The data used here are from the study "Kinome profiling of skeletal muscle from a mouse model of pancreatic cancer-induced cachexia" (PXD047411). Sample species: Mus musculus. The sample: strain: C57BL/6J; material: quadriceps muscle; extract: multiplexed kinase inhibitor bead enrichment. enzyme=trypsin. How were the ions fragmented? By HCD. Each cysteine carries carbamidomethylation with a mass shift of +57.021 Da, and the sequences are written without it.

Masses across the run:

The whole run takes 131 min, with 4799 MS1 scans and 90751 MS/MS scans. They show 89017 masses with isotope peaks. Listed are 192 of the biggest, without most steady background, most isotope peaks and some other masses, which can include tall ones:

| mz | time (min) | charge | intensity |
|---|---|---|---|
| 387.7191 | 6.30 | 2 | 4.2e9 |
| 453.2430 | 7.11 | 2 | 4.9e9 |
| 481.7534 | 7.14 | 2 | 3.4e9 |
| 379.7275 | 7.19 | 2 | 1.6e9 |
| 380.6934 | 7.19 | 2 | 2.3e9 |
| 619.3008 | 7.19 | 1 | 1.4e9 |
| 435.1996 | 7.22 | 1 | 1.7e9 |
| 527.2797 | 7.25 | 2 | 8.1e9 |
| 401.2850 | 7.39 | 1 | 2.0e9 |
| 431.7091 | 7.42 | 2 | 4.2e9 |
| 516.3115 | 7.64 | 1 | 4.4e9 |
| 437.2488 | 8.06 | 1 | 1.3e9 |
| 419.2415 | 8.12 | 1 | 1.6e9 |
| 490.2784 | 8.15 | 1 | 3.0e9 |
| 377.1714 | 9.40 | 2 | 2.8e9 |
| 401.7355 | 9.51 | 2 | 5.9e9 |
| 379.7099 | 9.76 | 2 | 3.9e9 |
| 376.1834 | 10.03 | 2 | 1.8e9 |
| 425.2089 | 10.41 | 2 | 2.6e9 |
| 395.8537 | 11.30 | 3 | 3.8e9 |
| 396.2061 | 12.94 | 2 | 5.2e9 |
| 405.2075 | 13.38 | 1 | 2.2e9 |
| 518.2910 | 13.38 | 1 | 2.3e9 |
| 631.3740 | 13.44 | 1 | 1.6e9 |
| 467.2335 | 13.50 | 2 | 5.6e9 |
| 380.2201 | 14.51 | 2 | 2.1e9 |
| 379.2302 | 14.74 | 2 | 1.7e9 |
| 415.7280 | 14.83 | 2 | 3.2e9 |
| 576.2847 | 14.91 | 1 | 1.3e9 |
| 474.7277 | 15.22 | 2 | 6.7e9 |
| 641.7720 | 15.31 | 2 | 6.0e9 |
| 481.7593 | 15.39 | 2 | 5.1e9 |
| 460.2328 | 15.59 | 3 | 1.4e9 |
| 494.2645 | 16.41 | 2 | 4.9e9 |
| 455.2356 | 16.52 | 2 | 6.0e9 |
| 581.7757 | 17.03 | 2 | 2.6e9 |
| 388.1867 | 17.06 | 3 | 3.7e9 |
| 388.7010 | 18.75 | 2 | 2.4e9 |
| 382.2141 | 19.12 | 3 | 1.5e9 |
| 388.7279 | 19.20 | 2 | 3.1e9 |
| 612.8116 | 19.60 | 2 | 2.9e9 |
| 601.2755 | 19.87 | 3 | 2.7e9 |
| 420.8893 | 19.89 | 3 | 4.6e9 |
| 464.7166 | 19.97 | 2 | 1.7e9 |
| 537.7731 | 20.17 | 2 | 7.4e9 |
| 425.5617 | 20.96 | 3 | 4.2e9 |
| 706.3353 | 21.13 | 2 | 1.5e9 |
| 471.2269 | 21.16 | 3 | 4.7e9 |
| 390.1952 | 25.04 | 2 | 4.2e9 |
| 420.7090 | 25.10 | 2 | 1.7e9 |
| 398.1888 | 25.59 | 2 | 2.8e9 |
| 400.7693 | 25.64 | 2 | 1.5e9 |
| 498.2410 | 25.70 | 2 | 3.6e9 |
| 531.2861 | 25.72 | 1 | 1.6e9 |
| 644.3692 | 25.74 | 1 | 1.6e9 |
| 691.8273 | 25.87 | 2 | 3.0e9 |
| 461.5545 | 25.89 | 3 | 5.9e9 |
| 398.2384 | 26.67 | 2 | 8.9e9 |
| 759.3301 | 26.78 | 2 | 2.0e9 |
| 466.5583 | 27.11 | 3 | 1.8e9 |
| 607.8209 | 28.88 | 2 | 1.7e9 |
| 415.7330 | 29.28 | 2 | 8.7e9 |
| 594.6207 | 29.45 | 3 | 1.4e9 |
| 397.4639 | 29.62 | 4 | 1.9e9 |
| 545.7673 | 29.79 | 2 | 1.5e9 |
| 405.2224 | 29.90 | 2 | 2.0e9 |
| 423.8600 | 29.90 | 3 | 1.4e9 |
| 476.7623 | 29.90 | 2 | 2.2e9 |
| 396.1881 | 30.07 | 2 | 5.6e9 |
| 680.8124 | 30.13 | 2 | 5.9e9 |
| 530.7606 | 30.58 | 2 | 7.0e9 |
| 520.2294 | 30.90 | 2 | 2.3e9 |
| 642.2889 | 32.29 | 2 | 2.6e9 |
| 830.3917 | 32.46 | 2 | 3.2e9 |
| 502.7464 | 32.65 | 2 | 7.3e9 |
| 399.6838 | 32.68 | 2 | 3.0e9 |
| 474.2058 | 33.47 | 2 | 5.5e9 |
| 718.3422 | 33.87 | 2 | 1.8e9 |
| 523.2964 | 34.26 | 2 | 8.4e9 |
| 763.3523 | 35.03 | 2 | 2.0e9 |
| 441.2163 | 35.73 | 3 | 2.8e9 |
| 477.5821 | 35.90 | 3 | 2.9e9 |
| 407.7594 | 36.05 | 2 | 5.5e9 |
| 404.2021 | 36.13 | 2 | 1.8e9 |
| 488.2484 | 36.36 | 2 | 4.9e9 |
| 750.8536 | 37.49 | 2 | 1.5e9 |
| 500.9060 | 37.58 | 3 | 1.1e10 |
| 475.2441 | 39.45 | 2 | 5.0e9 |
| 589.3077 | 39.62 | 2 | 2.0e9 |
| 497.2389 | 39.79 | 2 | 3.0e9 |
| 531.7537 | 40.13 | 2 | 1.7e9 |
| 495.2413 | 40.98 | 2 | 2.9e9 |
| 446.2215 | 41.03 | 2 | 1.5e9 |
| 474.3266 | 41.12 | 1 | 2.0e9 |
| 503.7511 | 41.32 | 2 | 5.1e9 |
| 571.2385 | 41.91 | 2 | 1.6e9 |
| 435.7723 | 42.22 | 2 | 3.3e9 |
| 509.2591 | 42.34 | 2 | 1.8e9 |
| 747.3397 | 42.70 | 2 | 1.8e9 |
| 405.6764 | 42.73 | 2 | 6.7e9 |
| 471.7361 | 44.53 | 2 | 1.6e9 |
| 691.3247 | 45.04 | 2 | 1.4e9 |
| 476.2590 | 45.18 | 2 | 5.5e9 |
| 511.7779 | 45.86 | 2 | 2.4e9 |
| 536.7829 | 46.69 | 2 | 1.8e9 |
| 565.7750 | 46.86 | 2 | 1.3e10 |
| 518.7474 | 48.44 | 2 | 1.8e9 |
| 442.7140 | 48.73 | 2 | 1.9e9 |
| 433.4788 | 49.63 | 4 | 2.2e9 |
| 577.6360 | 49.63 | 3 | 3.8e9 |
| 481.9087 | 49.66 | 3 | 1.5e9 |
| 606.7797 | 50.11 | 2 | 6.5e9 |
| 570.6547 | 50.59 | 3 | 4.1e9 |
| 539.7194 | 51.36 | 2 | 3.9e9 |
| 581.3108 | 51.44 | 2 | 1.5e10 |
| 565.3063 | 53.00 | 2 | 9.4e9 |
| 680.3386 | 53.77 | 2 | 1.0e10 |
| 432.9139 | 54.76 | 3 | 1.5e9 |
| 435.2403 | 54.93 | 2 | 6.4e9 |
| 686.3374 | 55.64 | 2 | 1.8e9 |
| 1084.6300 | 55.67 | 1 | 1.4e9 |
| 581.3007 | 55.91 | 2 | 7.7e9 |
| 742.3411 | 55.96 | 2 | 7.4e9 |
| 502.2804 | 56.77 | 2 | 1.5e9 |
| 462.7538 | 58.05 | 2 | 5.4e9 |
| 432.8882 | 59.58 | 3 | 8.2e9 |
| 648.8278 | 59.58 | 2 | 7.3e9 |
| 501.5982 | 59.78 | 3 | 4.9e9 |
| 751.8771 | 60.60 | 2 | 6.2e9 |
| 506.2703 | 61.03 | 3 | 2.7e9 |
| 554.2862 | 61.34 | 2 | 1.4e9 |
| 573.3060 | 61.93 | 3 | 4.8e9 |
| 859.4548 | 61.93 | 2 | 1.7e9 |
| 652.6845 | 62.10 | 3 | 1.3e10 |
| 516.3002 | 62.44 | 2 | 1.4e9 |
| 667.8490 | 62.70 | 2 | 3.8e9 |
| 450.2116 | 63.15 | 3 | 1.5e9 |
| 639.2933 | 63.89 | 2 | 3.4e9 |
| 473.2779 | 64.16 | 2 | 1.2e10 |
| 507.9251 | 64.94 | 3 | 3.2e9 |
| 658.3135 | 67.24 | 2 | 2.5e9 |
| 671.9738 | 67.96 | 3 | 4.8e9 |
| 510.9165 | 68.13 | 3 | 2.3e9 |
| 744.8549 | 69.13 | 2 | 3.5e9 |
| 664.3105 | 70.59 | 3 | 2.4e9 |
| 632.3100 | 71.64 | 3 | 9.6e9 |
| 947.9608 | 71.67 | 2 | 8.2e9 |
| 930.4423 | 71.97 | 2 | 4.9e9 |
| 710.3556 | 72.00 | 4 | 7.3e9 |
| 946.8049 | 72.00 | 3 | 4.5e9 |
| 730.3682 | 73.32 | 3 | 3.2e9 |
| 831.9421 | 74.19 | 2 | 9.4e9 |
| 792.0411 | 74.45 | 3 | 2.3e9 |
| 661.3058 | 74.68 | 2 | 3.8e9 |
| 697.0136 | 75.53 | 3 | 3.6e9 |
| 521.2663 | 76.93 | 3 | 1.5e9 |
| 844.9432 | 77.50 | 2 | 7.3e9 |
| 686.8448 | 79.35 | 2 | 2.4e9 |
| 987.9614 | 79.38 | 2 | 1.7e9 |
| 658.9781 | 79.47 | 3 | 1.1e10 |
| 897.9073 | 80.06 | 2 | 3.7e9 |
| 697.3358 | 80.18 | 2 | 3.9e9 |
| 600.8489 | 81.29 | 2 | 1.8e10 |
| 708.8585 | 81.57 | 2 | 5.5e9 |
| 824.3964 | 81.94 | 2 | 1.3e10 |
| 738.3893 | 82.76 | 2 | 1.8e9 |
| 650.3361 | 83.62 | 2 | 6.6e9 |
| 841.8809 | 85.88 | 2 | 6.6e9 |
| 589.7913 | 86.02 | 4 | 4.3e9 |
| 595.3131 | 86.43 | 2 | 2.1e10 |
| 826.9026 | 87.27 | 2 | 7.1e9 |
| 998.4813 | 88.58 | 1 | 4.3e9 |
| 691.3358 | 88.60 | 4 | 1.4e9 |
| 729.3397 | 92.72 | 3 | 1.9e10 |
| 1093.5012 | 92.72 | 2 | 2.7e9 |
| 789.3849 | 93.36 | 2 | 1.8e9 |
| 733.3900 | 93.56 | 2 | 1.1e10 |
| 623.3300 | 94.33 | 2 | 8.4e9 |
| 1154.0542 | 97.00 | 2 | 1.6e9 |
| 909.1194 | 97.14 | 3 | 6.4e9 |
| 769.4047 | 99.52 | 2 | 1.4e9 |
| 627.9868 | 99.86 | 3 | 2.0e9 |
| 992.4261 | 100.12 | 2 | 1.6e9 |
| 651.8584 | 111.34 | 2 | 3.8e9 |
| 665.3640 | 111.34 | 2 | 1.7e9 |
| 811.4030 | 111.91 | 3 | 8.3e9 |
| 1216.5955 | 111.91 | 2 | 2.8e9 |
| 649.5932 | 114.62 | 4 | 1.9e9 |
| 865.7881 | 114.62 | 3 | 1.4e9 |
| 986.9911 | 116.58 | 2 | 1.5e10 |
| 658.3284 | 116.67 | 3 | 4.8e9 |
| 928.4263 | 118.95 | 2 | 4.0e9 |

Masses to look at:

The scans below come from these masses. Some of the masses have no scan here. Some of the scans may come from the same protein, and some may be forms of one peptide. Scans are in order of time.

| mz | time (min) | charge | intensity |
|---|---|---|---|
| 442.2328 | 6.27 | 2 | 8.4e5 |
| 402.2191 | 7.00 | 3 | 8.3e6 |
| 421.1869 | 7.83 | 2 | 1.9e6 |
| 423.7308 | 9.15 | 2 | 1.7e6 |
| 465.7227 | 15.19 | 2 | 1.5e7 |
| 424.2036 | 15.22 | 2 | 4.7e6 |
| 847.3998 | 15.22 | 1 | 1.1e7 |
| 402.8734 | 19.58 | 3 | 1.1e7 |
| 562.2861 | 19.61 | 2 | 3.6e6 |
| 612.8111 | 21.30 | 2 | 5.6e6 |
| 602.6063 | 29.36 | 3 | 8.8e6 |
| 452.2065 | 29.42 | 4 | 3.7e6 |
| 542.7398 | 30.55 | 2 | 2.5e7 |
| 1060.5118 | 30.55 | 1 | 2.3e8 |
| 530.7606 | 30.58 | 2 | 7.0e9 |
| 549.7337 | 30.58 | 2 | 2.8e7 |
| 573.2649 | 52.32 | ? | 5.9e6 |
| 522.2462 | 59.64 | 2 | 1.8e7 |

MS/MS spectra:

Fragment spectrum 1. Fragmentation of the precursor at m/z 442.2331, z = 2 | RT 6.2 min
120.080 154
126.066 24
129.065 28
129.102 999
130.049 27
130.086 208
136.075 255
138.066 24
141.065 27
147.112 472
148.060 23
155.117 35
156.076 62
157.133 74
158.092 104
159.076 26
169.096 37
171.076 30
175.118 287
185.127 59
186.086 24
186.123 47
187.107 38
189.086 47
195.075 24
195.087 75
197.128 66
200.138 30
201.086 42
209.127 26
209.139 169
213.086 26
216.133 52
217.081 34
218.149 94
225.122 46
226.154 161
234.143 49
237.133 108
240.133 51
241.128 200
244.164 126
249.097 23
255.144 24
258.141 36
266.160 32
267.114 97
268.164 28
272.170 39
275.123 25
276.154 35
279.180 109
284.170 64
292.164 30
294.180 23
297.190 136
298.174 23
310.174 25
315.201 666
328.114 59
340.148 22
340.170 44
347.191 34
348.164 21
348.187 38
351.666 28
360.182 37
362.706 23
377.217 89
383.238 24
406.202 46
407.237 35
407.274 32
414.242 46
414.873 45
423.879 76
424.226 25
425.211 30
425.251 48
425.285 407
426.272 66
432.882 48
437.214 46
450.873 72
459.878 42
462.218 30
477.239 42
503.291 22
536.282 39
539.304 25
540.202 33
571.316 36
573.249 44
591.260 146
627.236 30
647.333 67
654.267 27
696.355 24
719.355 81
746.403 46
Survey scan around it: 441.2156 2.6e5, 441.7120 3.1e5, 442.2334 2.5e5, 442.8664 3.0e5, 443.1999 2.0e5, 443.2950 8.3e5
Identified fragments: 129.102 (y1-H2O), 130.086 (y1-NH3), 147.112 (y1), 209.139 (a2), 216.133 (y2-H2O), 234.143 (y2), 237.133 (b2), 348.164 (b3-H2O), 348.187 (y3), 437.214 (b4), 536.282 (b5), 647.333 (y6), 746.403 (y7)
Peptide: HVEAVNSK
Probability: 98%

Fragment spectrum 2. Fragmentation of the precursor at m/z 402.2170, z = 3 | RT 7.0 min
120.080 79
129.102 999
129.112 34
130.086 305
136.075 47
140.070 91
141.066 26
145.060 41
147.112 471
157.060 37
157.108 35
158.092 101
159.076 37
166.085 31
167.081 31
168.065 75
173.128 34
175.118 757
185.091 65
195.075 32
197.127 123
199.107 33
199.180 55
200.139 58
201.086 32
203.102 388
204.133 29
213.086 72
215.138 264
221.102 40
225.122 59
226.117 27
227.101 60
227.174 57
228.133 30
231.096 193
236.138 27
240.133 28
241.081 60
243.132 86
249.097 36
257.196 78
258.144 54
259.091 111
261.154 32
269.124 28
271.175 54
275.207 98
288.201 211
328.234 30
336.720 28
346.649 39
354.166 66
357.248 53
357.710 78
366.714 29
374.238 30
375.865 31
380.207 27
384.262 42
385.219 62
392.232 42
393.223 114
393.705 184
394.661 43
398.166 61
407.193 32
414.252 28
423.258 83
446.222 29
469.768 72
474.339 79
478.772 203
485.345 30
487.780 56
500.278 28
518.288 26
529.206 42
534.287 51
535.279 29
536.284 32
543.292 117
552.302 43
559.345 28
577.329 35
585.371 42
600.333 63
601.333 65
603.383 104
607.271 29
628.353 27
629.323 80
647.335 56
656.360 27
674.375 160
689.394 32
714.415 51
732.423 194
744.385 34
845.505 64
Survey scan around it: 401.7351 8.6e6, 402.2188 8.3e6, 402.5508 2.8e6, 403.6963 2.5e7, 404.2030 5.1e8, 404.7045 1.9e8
Identified fragments: 129.102 (y1-H2O), 130.086 (y1-NH3), 147.112 (y1), 203.102 (a2), 213.086 (b2-H2O), 231.096 (b2), 257.196 (y2-H2O), 275.207 (y2), 328.234 (internal-AKK), 357.710 (y6-H2O^2), 366.714 (y6^2), 414.252 (y7-H2O^2), 423.258 (y7^2), 474.339 (y4), 478.772 (y8-H2O^2), 487.780 (y8^2), 543.292 (y9-H2O^2), 552.302 (y9^2), 585.371 (y5-H2O), 603.383 (y5), 714.415 (y6-H2O), 732.423 (y6), 845.505 (y7)
Peptide: TEELEEAKKK
Probability: 99%

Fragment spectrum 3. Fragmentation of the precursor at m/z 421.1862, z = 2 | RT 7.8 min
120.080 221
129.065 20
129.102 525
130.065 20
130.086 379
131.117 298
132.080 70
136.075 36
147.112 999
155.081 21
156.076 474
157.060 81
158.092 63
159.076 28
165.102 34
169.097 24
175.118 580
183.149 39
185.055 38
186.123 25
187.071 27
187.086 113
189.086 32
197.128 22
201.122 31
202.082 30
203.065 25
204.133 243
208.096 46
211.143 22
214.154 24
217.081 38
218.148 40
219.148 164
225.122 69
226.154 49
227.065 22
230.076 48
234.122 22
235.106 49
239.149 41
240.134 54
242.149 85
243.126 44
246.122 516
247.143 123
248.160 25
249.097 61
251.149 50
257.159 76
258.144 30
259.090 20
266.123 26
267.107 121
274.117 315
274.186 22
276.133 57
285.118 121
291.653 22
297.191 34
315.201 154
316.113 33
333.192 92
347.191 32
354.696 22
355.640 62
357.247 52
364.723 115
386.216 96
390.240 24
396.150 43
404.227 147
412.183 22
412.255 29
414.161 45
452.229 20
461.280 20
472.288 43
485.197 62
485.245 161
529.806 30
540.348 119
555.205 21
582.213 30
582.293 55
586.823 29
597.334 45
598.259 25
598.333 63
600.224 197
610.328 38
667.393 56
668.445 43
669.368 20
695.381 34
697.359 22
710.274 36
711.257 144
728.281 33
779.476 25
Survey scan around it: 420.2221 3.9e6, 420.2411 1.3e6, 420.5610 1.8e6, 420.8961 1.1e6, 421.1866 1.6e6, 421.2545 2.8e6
Identified fragments: 156.076 (y1), 214.154 (a2), 225.122 (b2-NH3), 242.149 (b2), 267.107 (y2-H2O), 285.118 (y2), 355.640 (y6-H2O^2), 396.150 (y3-H2O), 412.183 (p-H2O^2), 414.161 (y3), 485.197 (y4), 582.213 (y5-H2O), 600.224 (y5), 710.274 (y6-H2O), 711.257 (y6-NH3), 728.281 (y6)
Peptide: LQDAEEH
Probability: 99%

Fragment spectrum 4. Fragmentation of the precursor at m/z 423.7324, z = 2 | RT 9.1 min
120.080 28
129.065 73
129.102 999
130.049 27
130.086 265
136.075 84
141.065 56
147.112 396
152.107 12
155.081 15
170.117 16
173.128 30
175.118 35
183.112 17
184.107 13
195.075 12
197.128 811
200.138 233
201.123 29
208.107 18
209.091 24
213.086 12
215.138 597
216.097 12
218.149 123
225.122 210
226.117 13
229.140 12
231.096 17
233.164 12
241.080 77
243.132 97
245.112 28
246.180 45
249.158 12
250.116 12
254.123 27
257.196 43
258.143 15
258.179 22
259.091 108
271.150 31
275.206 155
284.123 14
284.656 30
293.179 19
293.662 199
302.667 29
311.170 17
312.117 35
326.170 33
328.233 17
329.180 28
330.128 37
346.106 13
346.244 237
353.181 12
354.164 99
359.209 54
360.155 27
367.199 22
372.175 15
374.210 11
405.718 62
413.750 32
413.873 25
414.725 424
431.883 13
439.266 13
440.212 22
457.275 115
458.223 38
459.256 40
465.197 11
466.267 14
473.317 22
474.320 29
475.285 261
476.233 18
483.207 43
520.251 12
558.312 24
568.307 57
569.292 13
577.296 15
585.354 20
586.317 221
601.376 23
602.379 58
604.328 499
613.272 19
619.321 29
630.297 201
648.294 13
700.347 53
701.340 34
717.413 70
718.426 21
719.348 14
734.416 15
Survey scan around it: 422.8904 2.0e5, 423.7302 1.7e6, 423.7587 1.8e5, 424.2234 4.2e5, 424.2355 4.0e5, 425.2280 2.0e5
Identified fragments: 129.102 (y1-H2O), 130.086 (y1-NH3), 147.112 (y1), 200.138 (internal-AK), 215.138 (a2), 225.122 (b2-H2O), 229.140 (y4-H2O^2), 231.096 (internal-EE-CO), 241.080 (internal-EE-H2O), 243.132 (b2), 257.196 (y2-H2O), 258.179 (y2-NH3), 259.091 (internal-EE), 275.206 (y2), 293.662 (y5-H2O^2), 302.667 (y5^2), 311.170 (internal-EAK-H2O), 312.117 (internal-EEA-H2O), 328.233 (y3-H2O), 329.180 (internal-EAK), 330.128 (internal-EEA), 346.244 (y3), 354.164 (b3-H2O), 359.209 (y6^2), 372.175 (b3), 414.725 (p-H2O^2), 457.275 (y4-H2O), 458.223 (internal-EEAK), 475.285 (y4), 483.207 (b4-H2O), 586.317 (y5-H2O), 604.328 (y5), 700.347 (b6), 717.413 (y6)
Peptide: ELEEAKK
Probability: 99%

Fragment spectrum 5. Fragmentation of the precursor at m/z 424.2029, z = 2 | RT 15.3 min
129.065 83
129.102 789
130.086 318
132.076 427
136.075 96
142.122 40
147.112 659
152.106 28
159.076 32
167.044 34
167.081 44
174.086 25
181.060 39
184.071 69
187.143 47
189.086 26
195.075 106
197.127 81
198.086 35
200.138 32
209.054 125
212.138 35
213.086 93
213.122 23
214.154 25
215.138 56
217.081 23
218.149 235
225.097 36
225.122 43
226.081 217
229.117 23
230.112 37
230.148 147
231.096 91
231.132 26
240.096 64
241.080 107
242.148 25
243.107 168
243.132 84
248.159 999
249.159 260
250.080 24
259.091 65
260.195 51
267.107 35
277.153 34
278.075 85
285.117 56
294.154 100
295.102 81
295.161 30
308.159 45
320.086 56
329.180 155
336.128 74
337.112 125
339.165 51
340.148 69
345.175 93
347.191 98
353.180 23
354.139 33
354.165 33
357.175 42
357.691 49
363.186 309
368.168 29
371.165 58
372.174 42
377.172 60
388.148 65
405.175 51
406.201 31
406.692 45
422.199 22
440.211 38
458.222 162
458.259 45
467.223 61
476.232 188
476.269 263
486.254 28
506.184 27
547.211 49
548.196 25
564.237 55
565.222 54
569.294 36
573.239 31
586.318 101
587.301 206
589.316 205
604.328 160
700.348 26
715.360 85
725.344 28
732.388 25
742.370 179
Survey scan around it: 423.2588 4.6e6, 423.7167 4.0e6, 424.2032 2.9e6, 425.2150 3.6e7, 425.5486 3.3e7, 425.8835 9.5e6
Identified fragments: 129.102 (y1-H2O), 130.086 (y1-NH3), 147.112 (y1), 200.138 (y2-H2O), 218.149 (y2), 231.096 (a2), 241.080 (b2-H2O), 259.091 (b2), 295.161 (y5^2), 329.180 (y3-H2O), 347.191 (y3), 354.165 (b3-H2O), 372.174 (b3), 458.222 (y4-H2O), 476.232 (y4), 589.316 (y5), 700.348 (y6-H2O)
Peptide: EELEEAK
Probability: 98%

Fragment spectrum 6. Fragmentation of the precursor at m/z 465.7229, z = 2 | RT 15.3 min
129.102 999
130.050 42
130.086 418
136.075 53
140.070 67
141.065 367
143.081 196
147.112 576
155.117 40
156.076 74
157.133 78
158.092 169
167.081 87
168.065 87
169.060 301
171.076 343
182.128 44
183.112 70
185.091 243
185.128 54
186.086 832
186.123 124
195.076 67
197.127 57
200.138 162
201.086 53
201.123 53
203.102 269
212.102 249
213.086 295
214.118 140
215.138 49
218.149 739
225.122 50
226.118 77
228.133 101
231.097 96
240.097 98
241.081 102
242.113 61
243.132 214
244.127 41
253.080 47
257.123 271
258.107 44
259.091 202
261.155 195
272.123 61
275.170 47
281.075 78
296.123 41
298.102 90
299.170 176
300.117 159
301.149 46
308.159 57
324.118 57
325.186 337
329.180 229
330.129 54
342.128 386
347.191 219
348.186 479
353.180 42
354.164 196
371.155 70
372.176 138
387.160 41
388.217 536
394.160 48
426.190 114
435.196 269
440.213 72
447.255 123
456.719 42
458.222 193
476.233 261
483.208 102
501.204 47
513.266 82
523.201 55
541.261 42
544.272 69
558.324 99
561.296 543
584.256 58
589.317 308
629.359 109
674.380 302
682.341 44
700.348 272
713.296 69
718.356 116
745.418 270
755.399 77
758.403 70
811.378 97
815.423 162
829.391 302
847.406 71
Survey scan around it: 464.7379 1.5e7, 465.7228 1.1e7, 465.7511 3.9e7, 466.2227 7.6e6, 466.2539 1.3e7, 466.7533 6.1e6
Identified fragments: 129.102 (y1-H2O), 130.086 (y1-NH3), 147.112 (y1), 200.138 (y2-H2O), 201.123 (y2-NH3), 203.102 (a2), 213.086 (b2-H2O), 218.149 (y2), 231.097 (b2), 324.118 (b3-H2O), 329.180 (y3-H2O), 330.129 (internal-EEA), 342.128 (b3), 347.191 (y3), 354.164 (internal-EE[Dehydrated]L), 372.176 (internal-LEE), 456.719 (p-H2O^2), 458.222 (y4-H2O), 476.233 (y4), 483.208 (internal-EE[Dehydrated]LE), 584.256 (b5), 589.317 (y5), 682.341 (y6-H2O), 700.348 (y6), 713.296 (b6), 811.378 (y7-H2O), 829.391 (y7)
Peptide: TEE[Dehydrated]LEEAK
Probability: 45%
Lower-ranked matches: TE[Dehydrated]ELEEAK, 25%; T[Dehydrated]EELEEAK, 20%

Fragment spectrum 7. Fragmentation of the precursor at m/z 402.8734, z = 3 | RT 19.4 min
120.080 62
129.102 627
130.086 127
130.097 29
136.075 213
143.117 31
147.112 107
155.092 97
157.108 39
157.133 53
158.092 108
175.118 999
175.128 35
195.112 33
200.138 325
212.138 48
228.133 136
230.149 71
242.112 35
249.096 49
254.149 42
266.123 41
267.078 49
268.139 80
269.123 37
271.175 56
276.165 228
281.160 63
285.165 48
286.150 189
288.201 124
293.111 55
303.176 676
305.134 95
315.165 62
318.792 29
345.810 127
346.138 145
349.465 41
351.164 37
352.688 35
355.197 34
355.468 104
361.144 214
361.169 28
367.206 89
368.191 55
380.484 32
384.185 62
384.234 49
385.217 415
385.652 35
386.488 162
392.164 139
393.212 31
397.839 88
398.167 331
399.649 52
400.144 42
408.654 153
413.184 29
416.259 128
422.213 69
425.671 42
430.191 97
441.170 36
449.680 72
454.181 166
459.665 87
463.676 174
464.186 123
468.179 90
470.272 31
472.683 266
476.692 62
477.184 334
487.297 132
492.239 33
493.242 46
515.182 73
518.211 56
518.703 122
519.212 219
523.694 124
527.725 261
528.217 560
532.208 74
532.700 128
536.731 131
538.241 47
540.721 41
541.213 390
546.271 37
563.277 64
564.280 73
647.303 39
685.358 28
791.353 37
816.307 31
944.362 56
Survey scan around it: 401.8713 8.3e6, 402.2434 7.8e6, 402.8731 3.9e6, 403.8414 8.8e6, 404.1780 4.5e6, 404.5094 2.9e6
Identified fragments: 136.075 (Y immonium), 157.108 (y1-H2O), 158.092 (y1-NH3), 175.118 (y1), 212.138 (b2-H2O), 230.149 (b2), 285.165 (y2-H2O), 286.150 (y2-NH3), 303.176 (y2), 393.212 (b3), 416.259 (y3), 470.272 (y4-NH3), 487.297 (y4), 685.358 (y6), 791.353 (b7)
Peptide: TKYETD[Dehydrated]AIQR
Probability: 50%
Lower-ranked matches: TKYET[Dehydrated]DAIQR, 30%; TKYE[Dehydrated]TDAIQR, 5%

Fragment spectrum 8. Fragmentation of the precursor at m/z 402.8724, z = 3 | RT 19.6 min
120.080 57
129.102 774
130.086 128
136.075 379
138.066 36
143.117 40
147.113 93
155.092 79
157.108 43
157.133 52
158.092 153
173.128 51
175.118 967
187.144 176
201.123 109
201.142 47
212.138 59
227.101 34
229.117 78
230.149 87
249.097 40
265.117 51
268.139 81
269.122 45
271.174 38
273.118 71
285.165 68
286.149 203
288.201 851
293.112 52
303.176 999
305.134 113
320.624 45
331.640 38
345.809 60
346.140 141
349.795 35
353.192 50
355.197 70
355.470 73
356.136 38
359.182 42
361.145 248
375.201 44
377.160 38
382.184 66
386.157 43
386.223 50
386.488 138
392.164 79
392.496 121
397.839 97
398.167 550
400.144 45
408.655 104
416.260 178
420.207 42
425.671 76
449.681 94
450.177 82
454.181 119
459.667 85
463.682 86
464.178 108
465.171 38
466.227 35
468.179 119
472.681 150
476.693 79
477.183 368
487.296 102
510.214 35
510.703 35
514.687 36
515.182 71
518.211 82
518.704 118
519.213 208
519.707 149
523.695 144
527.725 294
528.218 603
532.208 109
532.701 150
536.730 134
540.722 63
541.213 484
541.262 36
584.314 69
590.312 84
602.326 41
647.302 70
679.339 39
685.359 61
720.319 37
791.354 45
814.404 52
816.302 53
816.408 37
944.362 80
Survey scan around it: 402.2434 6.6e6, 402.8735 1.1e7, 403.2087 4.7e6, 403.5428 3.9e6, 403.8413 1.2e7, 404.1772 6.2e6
Identified fragments: 136.075 (Y immonium), 157.108 (y1-H2O), 158.092 (y1-NH3), 175.118 (y1), 212.138 (b2-H2O), 230.149 (b2), 285.165 (y2-H2O), 286.149 (y2-NH3), 303.176 (y2), 375.201 (b3-H2O), 416.260 (y3), 487.296 (y4), 584.314 (y5-H2O), 602.326 (y5), 685.359 (y6), 720.319 (b6), 791.354 (b7), 814.404 (y7)
Peptide: TKYET[Dehydrated]DAIQR
Probability: 50%
Lower-ranked matches: TKYETD[Dehydrated]AIQR, 30%; TKYE[Dehydrated]TDAIQR, 5%; none of these, 15%

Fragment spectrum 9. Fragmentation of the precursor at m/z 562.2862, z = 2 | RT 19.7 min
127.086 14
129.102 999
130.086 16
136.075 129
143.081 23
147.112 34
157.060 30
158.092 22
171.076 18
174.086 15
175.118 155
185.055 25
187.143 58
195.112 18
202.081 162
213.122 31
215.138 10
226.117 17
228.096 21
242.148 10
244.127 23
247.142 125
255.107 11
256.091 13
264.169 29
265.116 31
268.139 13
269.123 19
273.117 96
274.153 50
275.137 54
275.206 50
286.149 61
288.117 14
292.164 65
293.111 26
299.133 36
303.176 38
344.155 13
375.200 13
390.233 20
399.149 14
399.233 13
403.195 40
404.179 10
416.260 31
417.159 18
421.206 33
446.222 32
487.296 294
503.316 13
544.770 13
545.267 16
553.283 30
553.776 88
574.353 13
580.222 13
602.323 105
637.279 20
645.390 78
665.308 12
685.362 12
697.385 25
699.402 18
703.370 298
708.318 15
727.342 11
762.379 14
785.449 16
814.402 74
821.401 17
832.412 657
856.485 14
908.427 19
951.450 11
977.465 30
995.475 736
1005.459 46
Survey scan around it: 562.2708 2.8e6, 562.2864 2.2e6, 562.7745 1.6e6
Identified fragments: 136.075 (Y immonium), 158.092 (y1-NH3), 175.118 (y1), 242.148 (internal-IQ), 264.169 (a2), 265.116 (internal-YE-CO), 274.153 (b2-H2O), 275.137 (b2-NH3), 286.149 (y2-NH3), 288.117 (internal-TDA), 292.164 (b2), 293.111 (internal-YE), 303.176 (y2), 399.233 (y3-NH3), 403.195 (b3-H2O), 404.179 (b3-NH3), 416.260 (y3), 417.159 (internal-ETDA), 421.206 (b3), 487.296 (y4), 553.283 (p-H2O^2), 553.776 (p-NH3^2), 602.323 (y5), 637.279 (b5), 685.362 (y6-H2O), 703.370 (y6), 708.318 (b6), 814.402 (y7-H2O), 821.401 (b7), 832.412 (y7), 977.465 (y8-H2O), 995.475 (y8)
Peptide: KYETDAIQR
Probability: 99%

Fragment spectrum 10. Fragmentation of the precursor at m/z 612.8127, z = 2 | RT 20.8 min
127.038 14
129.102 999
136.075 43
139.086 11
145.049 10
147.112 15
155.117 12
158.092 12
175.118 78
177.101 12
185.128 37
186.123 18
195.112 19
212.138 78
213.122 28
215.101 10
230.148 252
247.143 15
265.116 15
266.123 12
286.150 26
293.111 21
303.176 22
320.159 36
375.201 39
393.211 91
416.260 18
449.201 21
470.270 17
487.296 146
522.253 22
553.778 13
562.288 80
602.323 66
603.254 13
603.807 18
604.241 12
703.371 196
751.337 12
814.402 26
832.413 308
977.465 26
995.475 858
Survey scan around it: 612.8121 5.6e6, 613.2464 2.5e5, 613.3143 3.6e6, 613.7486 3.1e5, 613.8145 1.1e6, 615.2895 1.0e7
Relative to scan 9, this peptide measures about 101.05 Da heavier. Shared peaks include scan 9's y1, y2, y3, y4, y5, y6, y7 and y8. Shifted by that mass: that scan's b2 to 393.211 (b3 here), b3 to 522.253 (b4 here).
Identified fragments: 136.075 (Y immonium), 158.092 (y1-NH3), 175.118 (y1), 185.128 (internal-AI), 212.138 (b2-H2O), 213.122 (b2-NH3), 230.148 (b2), 265.116 (internal-YE-CO), 286.150 (y2-NH3), 293.111 (internal-YE), 303.176 (y2), 375.201 (b3-H2O), 393.211 (b3), 416.260 (y3), 470.270 (y4-NH3), 487.296 (y4), 522.253 (b4), 553.778 (y9-NH3^2), 562.288 (y9^2), 602.323 (y5), 603.807 (p-H2O^2), 703.371 (y6), 814.402 (y7-H2O), 832.413 (y7), 977.465 (y8-H2O), 995.475 (y8)
Peptide: TKYETDAIQR
Probability: 99%

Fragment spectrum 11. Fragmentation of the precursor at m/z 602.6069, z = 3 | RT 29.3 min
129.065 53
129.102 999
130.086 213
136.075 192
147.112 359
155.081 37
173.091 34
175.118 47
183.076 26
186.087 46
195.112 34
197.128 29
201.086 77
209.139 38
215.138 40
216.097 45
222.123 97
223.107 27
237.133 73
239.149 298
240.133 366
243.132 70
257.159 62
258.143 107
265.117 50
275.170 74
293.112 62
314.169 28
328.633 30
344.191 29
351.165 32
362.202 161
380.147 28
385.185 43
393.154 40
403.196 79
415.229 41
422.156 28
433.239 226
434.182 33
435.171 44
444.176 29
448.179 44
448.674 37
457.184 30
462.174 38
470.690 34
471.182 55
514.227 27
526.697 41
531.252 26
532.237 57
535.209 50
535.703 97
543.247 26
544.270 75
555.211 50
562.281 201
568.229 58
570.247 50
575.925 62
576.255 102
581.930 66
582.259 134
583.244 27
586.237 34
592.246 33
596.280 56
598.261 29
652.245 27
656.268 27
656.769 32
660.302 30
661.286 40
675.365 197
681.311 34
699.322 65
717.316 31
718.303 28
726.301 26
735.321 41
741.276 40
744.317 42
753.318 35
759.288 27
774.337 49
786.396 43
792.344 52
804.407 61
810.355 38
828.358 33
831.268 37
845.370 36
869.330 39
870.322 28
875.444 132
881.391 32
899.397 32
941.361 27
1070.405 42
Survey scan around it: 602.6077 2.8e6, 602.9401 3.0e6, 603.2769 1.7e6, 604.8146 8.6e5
Identified fragments: 129.102 (y1-H2O), 130.086 (y1-NH3), 136.075 (Y immonium), 147.112 (y1), 173.091 (y3-NH3^2), 183.076 (internal-EA-H2O), 201.086 (internal-EA), 215.138 (internal-LE-CO), 216.097 (internal-SQ), 239.149 (b2-H2O), 240.133 (b2-NH3), 243.132 (internal-LE), 257.159 (b2), 258.143 (y2-NH3), 265.117 (internal-YE-CO), 275.170 (y2), 293.112 (internal-YE), 314.169 (internal-LEA), 344.191 (y3-H2O), 362.202 (y3), 403.196 (b3-NH3), 415.229 (y4-H2O), 422.156 (internal-YEE), 433.239 (y4), 514.227 (y9^2), 531.252 (b4-H2O), 532.237 (b4-NH3), 544.270 (y5-H2O), 562.281 (y5), 660.302 (b5-H2O), 661.286 (b5-NH3), 675.365 (y6), 810.355 (y7-H2O), 828.358 (y7), 881.391 (y8-H2O), 899.397 (y8)
Peptide: QKYEETQAELEASQK plus an aluminium ion in place of three protons (+23.958 Da), site not determined
Probability: 90%

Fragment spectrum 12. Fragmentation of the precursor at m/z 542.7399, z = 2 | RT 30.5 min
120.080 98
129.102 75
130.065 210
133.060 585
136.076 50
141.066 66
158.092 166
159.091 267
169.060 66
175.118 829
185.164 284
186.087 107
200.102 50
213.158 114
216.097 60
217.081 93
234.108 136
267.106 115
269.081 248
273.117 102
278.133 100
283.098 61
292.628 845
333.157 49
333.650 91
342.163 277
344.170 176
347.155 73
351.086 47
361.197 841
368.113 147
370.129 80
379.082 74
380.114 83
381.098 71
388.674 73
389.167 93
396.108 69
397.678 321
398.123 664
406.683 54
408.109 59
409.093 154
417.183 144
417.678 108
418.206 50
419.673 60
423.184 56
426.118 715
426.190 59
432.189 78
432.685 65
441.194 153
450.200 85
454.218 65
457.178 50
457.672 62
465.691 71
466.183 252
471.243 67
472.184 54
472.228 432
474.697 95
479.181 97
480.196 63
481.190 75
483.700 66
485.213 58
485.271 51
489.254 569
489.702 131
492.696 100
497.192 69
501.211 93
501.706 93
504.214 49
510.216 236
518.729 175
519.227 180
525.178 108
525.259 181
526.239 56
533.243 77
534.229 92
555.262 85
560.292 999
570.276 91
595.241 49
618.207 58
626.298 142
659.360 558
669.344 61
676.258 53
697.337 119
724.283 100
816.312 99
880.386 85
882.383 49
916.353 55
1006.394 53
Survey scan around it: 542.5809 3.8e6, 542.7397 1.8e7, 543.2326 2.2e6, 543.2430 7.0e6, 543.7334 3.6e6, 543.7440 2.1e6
Identified fragments: 158.092 (a2), 159.091 (W immonium), 169.060 (b2-NH3), 175.118 (y1), 186.087 (b2), 200.102 (internal-AQ), 273.117 (b3), 344.170 (y2-NH3), 361.197 (y2), 397.678 (y6-H2O^2), 398.123 (a4), 406.683 (y6^2), 408.109 (b4-H2O), 409.093 (b4-NH3), 426.118 (b4), 441.194 (y7-H2O^2), 450.200 (y7^2), 471.243 (y3-H2O), 472.228 (y3-NH3), 489.254 (y3), 534.229 (p-NH3^2), 560.292 (y4), 659.360 (y5), 724.283 (b7)
Peptide: ANSEVAQWR, carrying an aluminium ion in place of three protons (+23.958 Da) at an undetermined site
Probability: 90%

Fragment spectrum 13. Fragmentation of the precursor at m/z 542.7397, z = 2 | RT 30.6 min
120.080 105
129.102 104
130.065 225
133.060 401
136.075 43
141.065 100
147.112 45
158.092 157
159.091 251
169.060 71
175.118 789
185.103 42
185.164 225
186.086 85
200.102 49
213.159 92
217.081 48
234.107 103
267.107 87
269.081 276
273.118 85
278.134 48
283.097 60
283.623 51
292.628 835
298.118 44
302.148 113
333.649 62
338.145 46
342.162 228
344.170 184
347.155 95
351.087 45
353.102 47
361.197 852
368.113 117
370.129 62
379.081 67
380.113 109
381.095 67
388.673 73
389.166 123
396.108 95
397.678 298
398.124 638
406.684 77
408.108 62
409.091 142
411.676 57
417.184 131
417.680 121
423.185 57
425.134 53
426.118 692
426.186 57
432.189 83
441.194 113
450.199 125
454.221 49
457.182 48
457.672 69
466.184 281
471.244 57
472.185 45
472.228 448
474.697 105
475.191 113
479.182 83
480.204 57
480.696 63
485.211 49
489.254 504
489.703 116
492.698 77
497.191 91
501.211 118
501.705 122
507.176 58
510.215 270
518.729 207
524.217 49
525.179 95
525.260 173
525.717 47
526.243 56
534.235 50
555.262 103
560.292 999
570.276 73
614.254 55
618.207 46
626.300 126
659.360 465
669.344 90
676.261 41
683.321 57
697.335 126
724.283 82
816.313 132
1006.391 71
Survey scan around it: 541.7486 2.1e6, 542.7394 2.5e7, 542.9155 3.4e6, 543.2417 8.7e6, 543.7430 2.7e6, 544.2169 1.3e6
Same precursor as scan 12 and at about the same time. The peaks in common include scan 12's b7, y1, y2, y3, y4, y5, y6^2 and y7^2.
Identified fragments: 158.092 (a2), 159.091 (W immonium), 169.060 (b2-NH3), 175.118 (y1), 186.086 (b2), 200.102 (internal-AQ), 273.118 (b3), 344.170 (y2-NH3), 361.197 (y2), 397.678 (y6-H2O^2), 398.124 (a4), 406.684 (y6^2), 408.108 (b4-H2O), 409.091 (b4-NH3), 426.118 (b4), 441.194 (y7-H2O^2), 450.199 (y7^2), 471.244 (y3-H2O), 472.228 (y3-NH3), 489.254 (y3), 507.176 (b5-H2O), 560.292 (y4), 659.360 (y5), 724.283 (b7)
Peptide: ANSEVAQWR, carrying an aluminium ion in place of three protons (+23.958 Da) at an undetermined site
Probability: 90%

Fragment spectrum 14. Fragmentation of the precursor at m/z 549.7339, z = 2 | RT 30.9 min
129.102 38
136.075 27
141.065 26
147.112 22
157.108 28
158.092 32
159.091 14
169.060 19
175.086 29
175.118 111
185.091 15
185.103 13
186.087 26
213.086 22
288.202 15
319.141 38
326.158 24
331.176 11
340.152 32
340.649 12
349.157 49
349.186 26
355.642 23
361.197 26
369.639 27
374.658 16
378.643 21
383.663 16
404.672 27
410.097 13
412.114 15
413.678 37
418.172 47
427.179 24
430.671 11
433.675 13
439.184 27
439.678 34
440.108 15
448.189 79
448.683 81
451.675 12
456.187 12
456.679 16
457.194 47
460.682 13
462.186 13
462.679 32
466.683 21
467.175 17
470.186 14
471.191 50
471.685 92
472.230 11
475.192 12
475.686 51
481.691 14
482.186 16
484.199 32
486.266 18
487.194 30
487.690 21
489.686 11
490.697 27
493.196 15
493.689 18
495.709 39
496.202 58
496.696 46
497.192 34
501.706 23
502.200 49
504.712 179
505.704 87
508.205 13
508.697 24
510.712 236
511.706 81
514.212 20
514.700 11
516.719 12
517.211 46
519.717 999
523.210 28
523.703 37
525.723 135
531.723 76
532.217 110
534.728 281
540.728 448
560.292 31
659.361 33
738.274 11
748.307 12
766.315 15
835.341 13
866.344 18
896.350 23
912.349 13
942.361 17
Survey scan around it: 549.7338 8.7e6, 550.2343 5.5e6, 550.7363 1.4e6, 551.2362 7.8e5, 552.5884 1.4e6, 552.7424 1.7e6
Against scan 12, this peptide measures about 13.99 Da heavier. The peaks in common include scan 12's b2, y1, y2, y4 and y5. Shifted by that mass, divided by the ion's charge: scan 12's b4 to 440.108, b7 to 738.274, y6^2 to 413.678, y7^2 to 457.194.
Identified fragments: 157.108 (y1-H2O), 158.092 (a2), 159.091 (W immonium), 169.060 (b2-NH3), 175.118 (y1), 186.087 (b2), 361.197 (y2), 404.672 (y6-H2O^2), 412.114 (a4), 413.678 (y6^2), 440.108 (b4), 448.189 (y7-H2O^2), 448.683 (y7-NH3^2), 457.194 (y7^2), 472.230 (y3-NH3), 505.704 (y8-NH3^2), 514.212 (y8^2), 540.728 (p-H2O^2), 560.292 (y4), 659.361 (y5), 738.274 (b7), 896.350 (y7-NH3)
Peptide: ANSEVAQWR plus a calcium ion in place of two protons (+37.947 Da), site not determined
Probability: 90%

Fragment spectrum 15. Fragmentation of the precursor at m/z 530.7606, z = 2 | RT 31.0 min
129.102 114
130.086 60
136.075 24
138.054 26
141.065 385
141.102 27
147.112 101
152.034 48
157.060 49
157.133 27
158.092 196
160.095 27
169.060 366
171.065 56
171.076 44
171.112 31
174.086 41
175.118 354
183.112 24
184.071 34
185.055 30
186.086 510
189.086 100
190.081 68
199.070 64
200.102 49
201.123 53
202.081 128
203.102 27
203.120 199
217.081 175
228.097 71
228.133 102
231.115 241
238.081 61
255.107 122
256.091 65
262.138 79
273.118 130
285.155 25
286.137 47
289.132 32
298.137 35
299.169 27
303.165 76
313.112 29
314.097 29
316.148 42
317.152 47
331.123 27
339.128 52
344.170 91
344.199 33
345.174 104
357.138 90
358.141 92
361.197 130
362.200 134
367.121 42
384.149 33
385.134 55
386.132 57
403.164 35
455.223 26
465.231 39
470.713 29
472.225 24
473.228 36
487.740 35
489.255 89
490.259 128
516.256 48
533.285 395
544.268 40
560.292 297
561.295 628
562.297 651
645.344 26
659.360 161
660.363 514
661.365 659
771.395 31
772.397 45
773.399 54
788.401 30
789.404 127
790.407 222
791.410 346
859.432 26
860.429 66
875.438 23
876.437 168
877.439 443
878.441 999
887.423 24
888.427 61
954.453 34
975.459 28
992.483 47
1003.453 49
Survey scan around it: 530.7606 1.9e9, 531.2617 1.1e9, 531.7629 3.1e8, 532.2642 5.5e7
Compared with scan 13, the neutral mass is about 23.96 Da lighter. Shared peaks include scan 13's b2, b3, y1, y2, y3, y4 and y5.
Identified fragments: 158.092 (a2), 169.060 (b2-NH3), 175.118 (y1), 186.086 (b2), 255.107 (b3-H2O), 256.091 (b3-NH3), 273.118 (b3), 298.137 (internal-SEV-H2O), 299.169 (internal-VAQ), 313.112 (internal-NSE-H2O), 316.148 (internal-SEV), 331.123 (internal-NSE), 344.170 (y2-NH3), 361.197 (y2), 384.149 (b4-H2O), 385.134 (b4-NH3), 472.225 (y3-NH3), 489.255 (y3), 560.292 (y4), 659.360 (y5), 788.401 (y6), 875.438 (y7)
Peptide: ANSEVAQWR
Probability: 99%

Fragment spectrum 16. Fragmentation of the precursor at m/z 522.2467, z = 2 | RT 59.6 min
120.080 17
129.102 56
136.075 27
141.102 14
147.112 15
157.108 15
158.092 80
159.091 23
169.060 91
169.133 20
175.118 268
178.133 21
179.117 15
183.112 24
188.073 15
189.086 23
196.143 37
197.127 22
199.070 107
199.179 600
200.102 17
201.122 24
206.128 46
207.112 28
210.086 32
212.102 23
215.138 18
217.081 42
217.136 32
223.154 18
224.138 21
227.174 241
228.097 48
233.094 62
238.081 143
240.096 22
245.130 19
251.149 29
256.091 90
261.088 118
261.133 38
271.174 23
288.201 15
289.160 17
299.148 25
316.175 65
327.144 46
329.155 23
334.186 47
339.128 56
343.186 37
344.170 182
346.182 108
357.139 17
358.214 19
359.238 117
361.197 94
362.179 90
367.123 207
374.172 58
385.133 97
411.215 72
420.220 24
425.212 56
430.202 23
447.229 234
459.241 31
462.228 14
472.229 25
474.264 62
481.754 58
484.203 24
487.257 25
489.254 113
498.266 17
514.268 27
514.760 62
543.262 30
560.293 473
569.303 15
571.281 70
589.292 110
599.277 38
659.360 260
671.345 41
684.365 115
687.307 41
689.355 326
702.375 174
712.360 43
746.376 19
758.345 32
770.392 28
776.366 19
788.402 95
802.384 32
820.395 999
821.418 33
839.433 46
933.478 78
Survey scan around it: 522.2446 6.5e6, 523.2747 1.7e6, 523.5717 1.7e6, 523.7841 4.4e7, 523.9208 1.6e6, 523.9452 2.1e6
Relative to scan 15, the neutral mass is about 17.03 Da lighter. Shared peaks include scan 15's y1, y2, y3, y4, y5 and y6. Moved by the same mass: that scan's b2 to 169.060, b3 to 256.091.
Identified fragments: 157.108 (y1-H2O), 158.092 (y1-NH3), 159.091 (W immonium), 169.060 (b2), 175.118 (y1), 228.097 (a3), 238.081 (b3-H2O), 256.091 (b3), 343.186 (y2-H2O), 344.170 (y2-NH3), 357.139 (a4), 361.197 (y2), 367.123 (b4-H2O), 385.133 (b4), 472.229 (y3-NH3), 484.203 (b5), 489.254 (y3), 543.262 (y4-NH3), 560.293 (y4), 659.360 (y5), 770.392 (y6-H2O), 788.402 (y6)
Peptide: AN[Ammonia-loss]SEVAQWR
Probability: 75%
Lower-ranked matches: none of these, 25%

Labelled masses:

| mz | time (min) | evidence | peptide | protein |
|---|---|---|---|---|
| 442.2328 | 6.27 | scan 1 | HVEAVNSK | Myh4 |
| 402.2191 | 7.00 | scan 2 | TEELEEAKKK | Myh4 (or a close relative) |
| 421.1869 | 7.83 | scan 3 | LQDAEEH | Myh4 (or a close relative) |
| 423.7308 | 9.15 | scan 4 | ELEEAKK | Myh4 (or a close relative) |
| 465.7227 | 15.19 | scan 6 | TEE[Dehydrated]LEEAK (site uncertain) | Myh4 (or a close relative) |
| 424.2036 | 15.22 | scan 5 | EELEEAK | Myh4 (or a close relative) |
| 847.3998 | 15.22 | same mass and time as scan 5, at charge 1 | EELEEAK | Myh4 (or a close relative) |
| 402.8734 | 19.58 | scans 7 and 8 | TKYET[Dehydrated]DAIQR (site uncertain) | Myh4 (or a close relative) |
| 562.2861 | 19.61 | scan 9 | KYETDAIQR | Myh4 (or a close relative) |
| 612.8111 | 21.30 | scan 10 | TKYETDAIQR | Myh4 (or a close relative) |
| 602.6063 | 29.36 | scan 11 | QKYEETQAELEASQK with an aluminium ion in place of three protons (+23.958 Da); the site is not settled | Myh4 |
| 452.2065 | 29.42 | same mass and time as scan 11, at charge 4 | QKYEETQAELEASQK + an aluminium ion in place of three protons (+23.958 Da) (site open) | Myh4 |
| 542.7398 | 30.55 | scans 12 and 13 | ANSEVAQWR + an aluminium ion in place of three protons (+23.958 Da) (site open) | Myh4 (or a close relative) |
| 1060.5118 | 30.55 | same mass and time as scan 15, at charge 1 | ANSEVAQWR | Myh4 (or a close relative) |
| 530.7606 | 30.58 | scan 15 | ANSEVAQWR | Myh4 (or a close relative) |
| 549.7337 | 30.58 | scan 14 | ANSEVAQWR and a calcium ion in place of two protons (+37.947 Da), position not fixed by the fragments | Myh4 (or a close relative) |
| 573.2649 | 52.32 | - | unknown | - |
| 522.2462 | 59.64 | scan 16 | AN[Ammonia-loss]SEVAQWR (uncertain) | Myh4 (or a close relative), if the peptide is right |

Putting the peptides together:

- Scans 1, 2, 3, 4, 5, 6, 7, 8, 9, 10, 11, 12, 13, 14 and 15: 10 peptides of Myosin-4 (Myh4, Q5SX39). These scans cover residues 1368-1396, 1401-1414 and 1462-1476 of its 1939 residues. 8 of the peptides could also come from a close relative. Scan 16 may belong here too.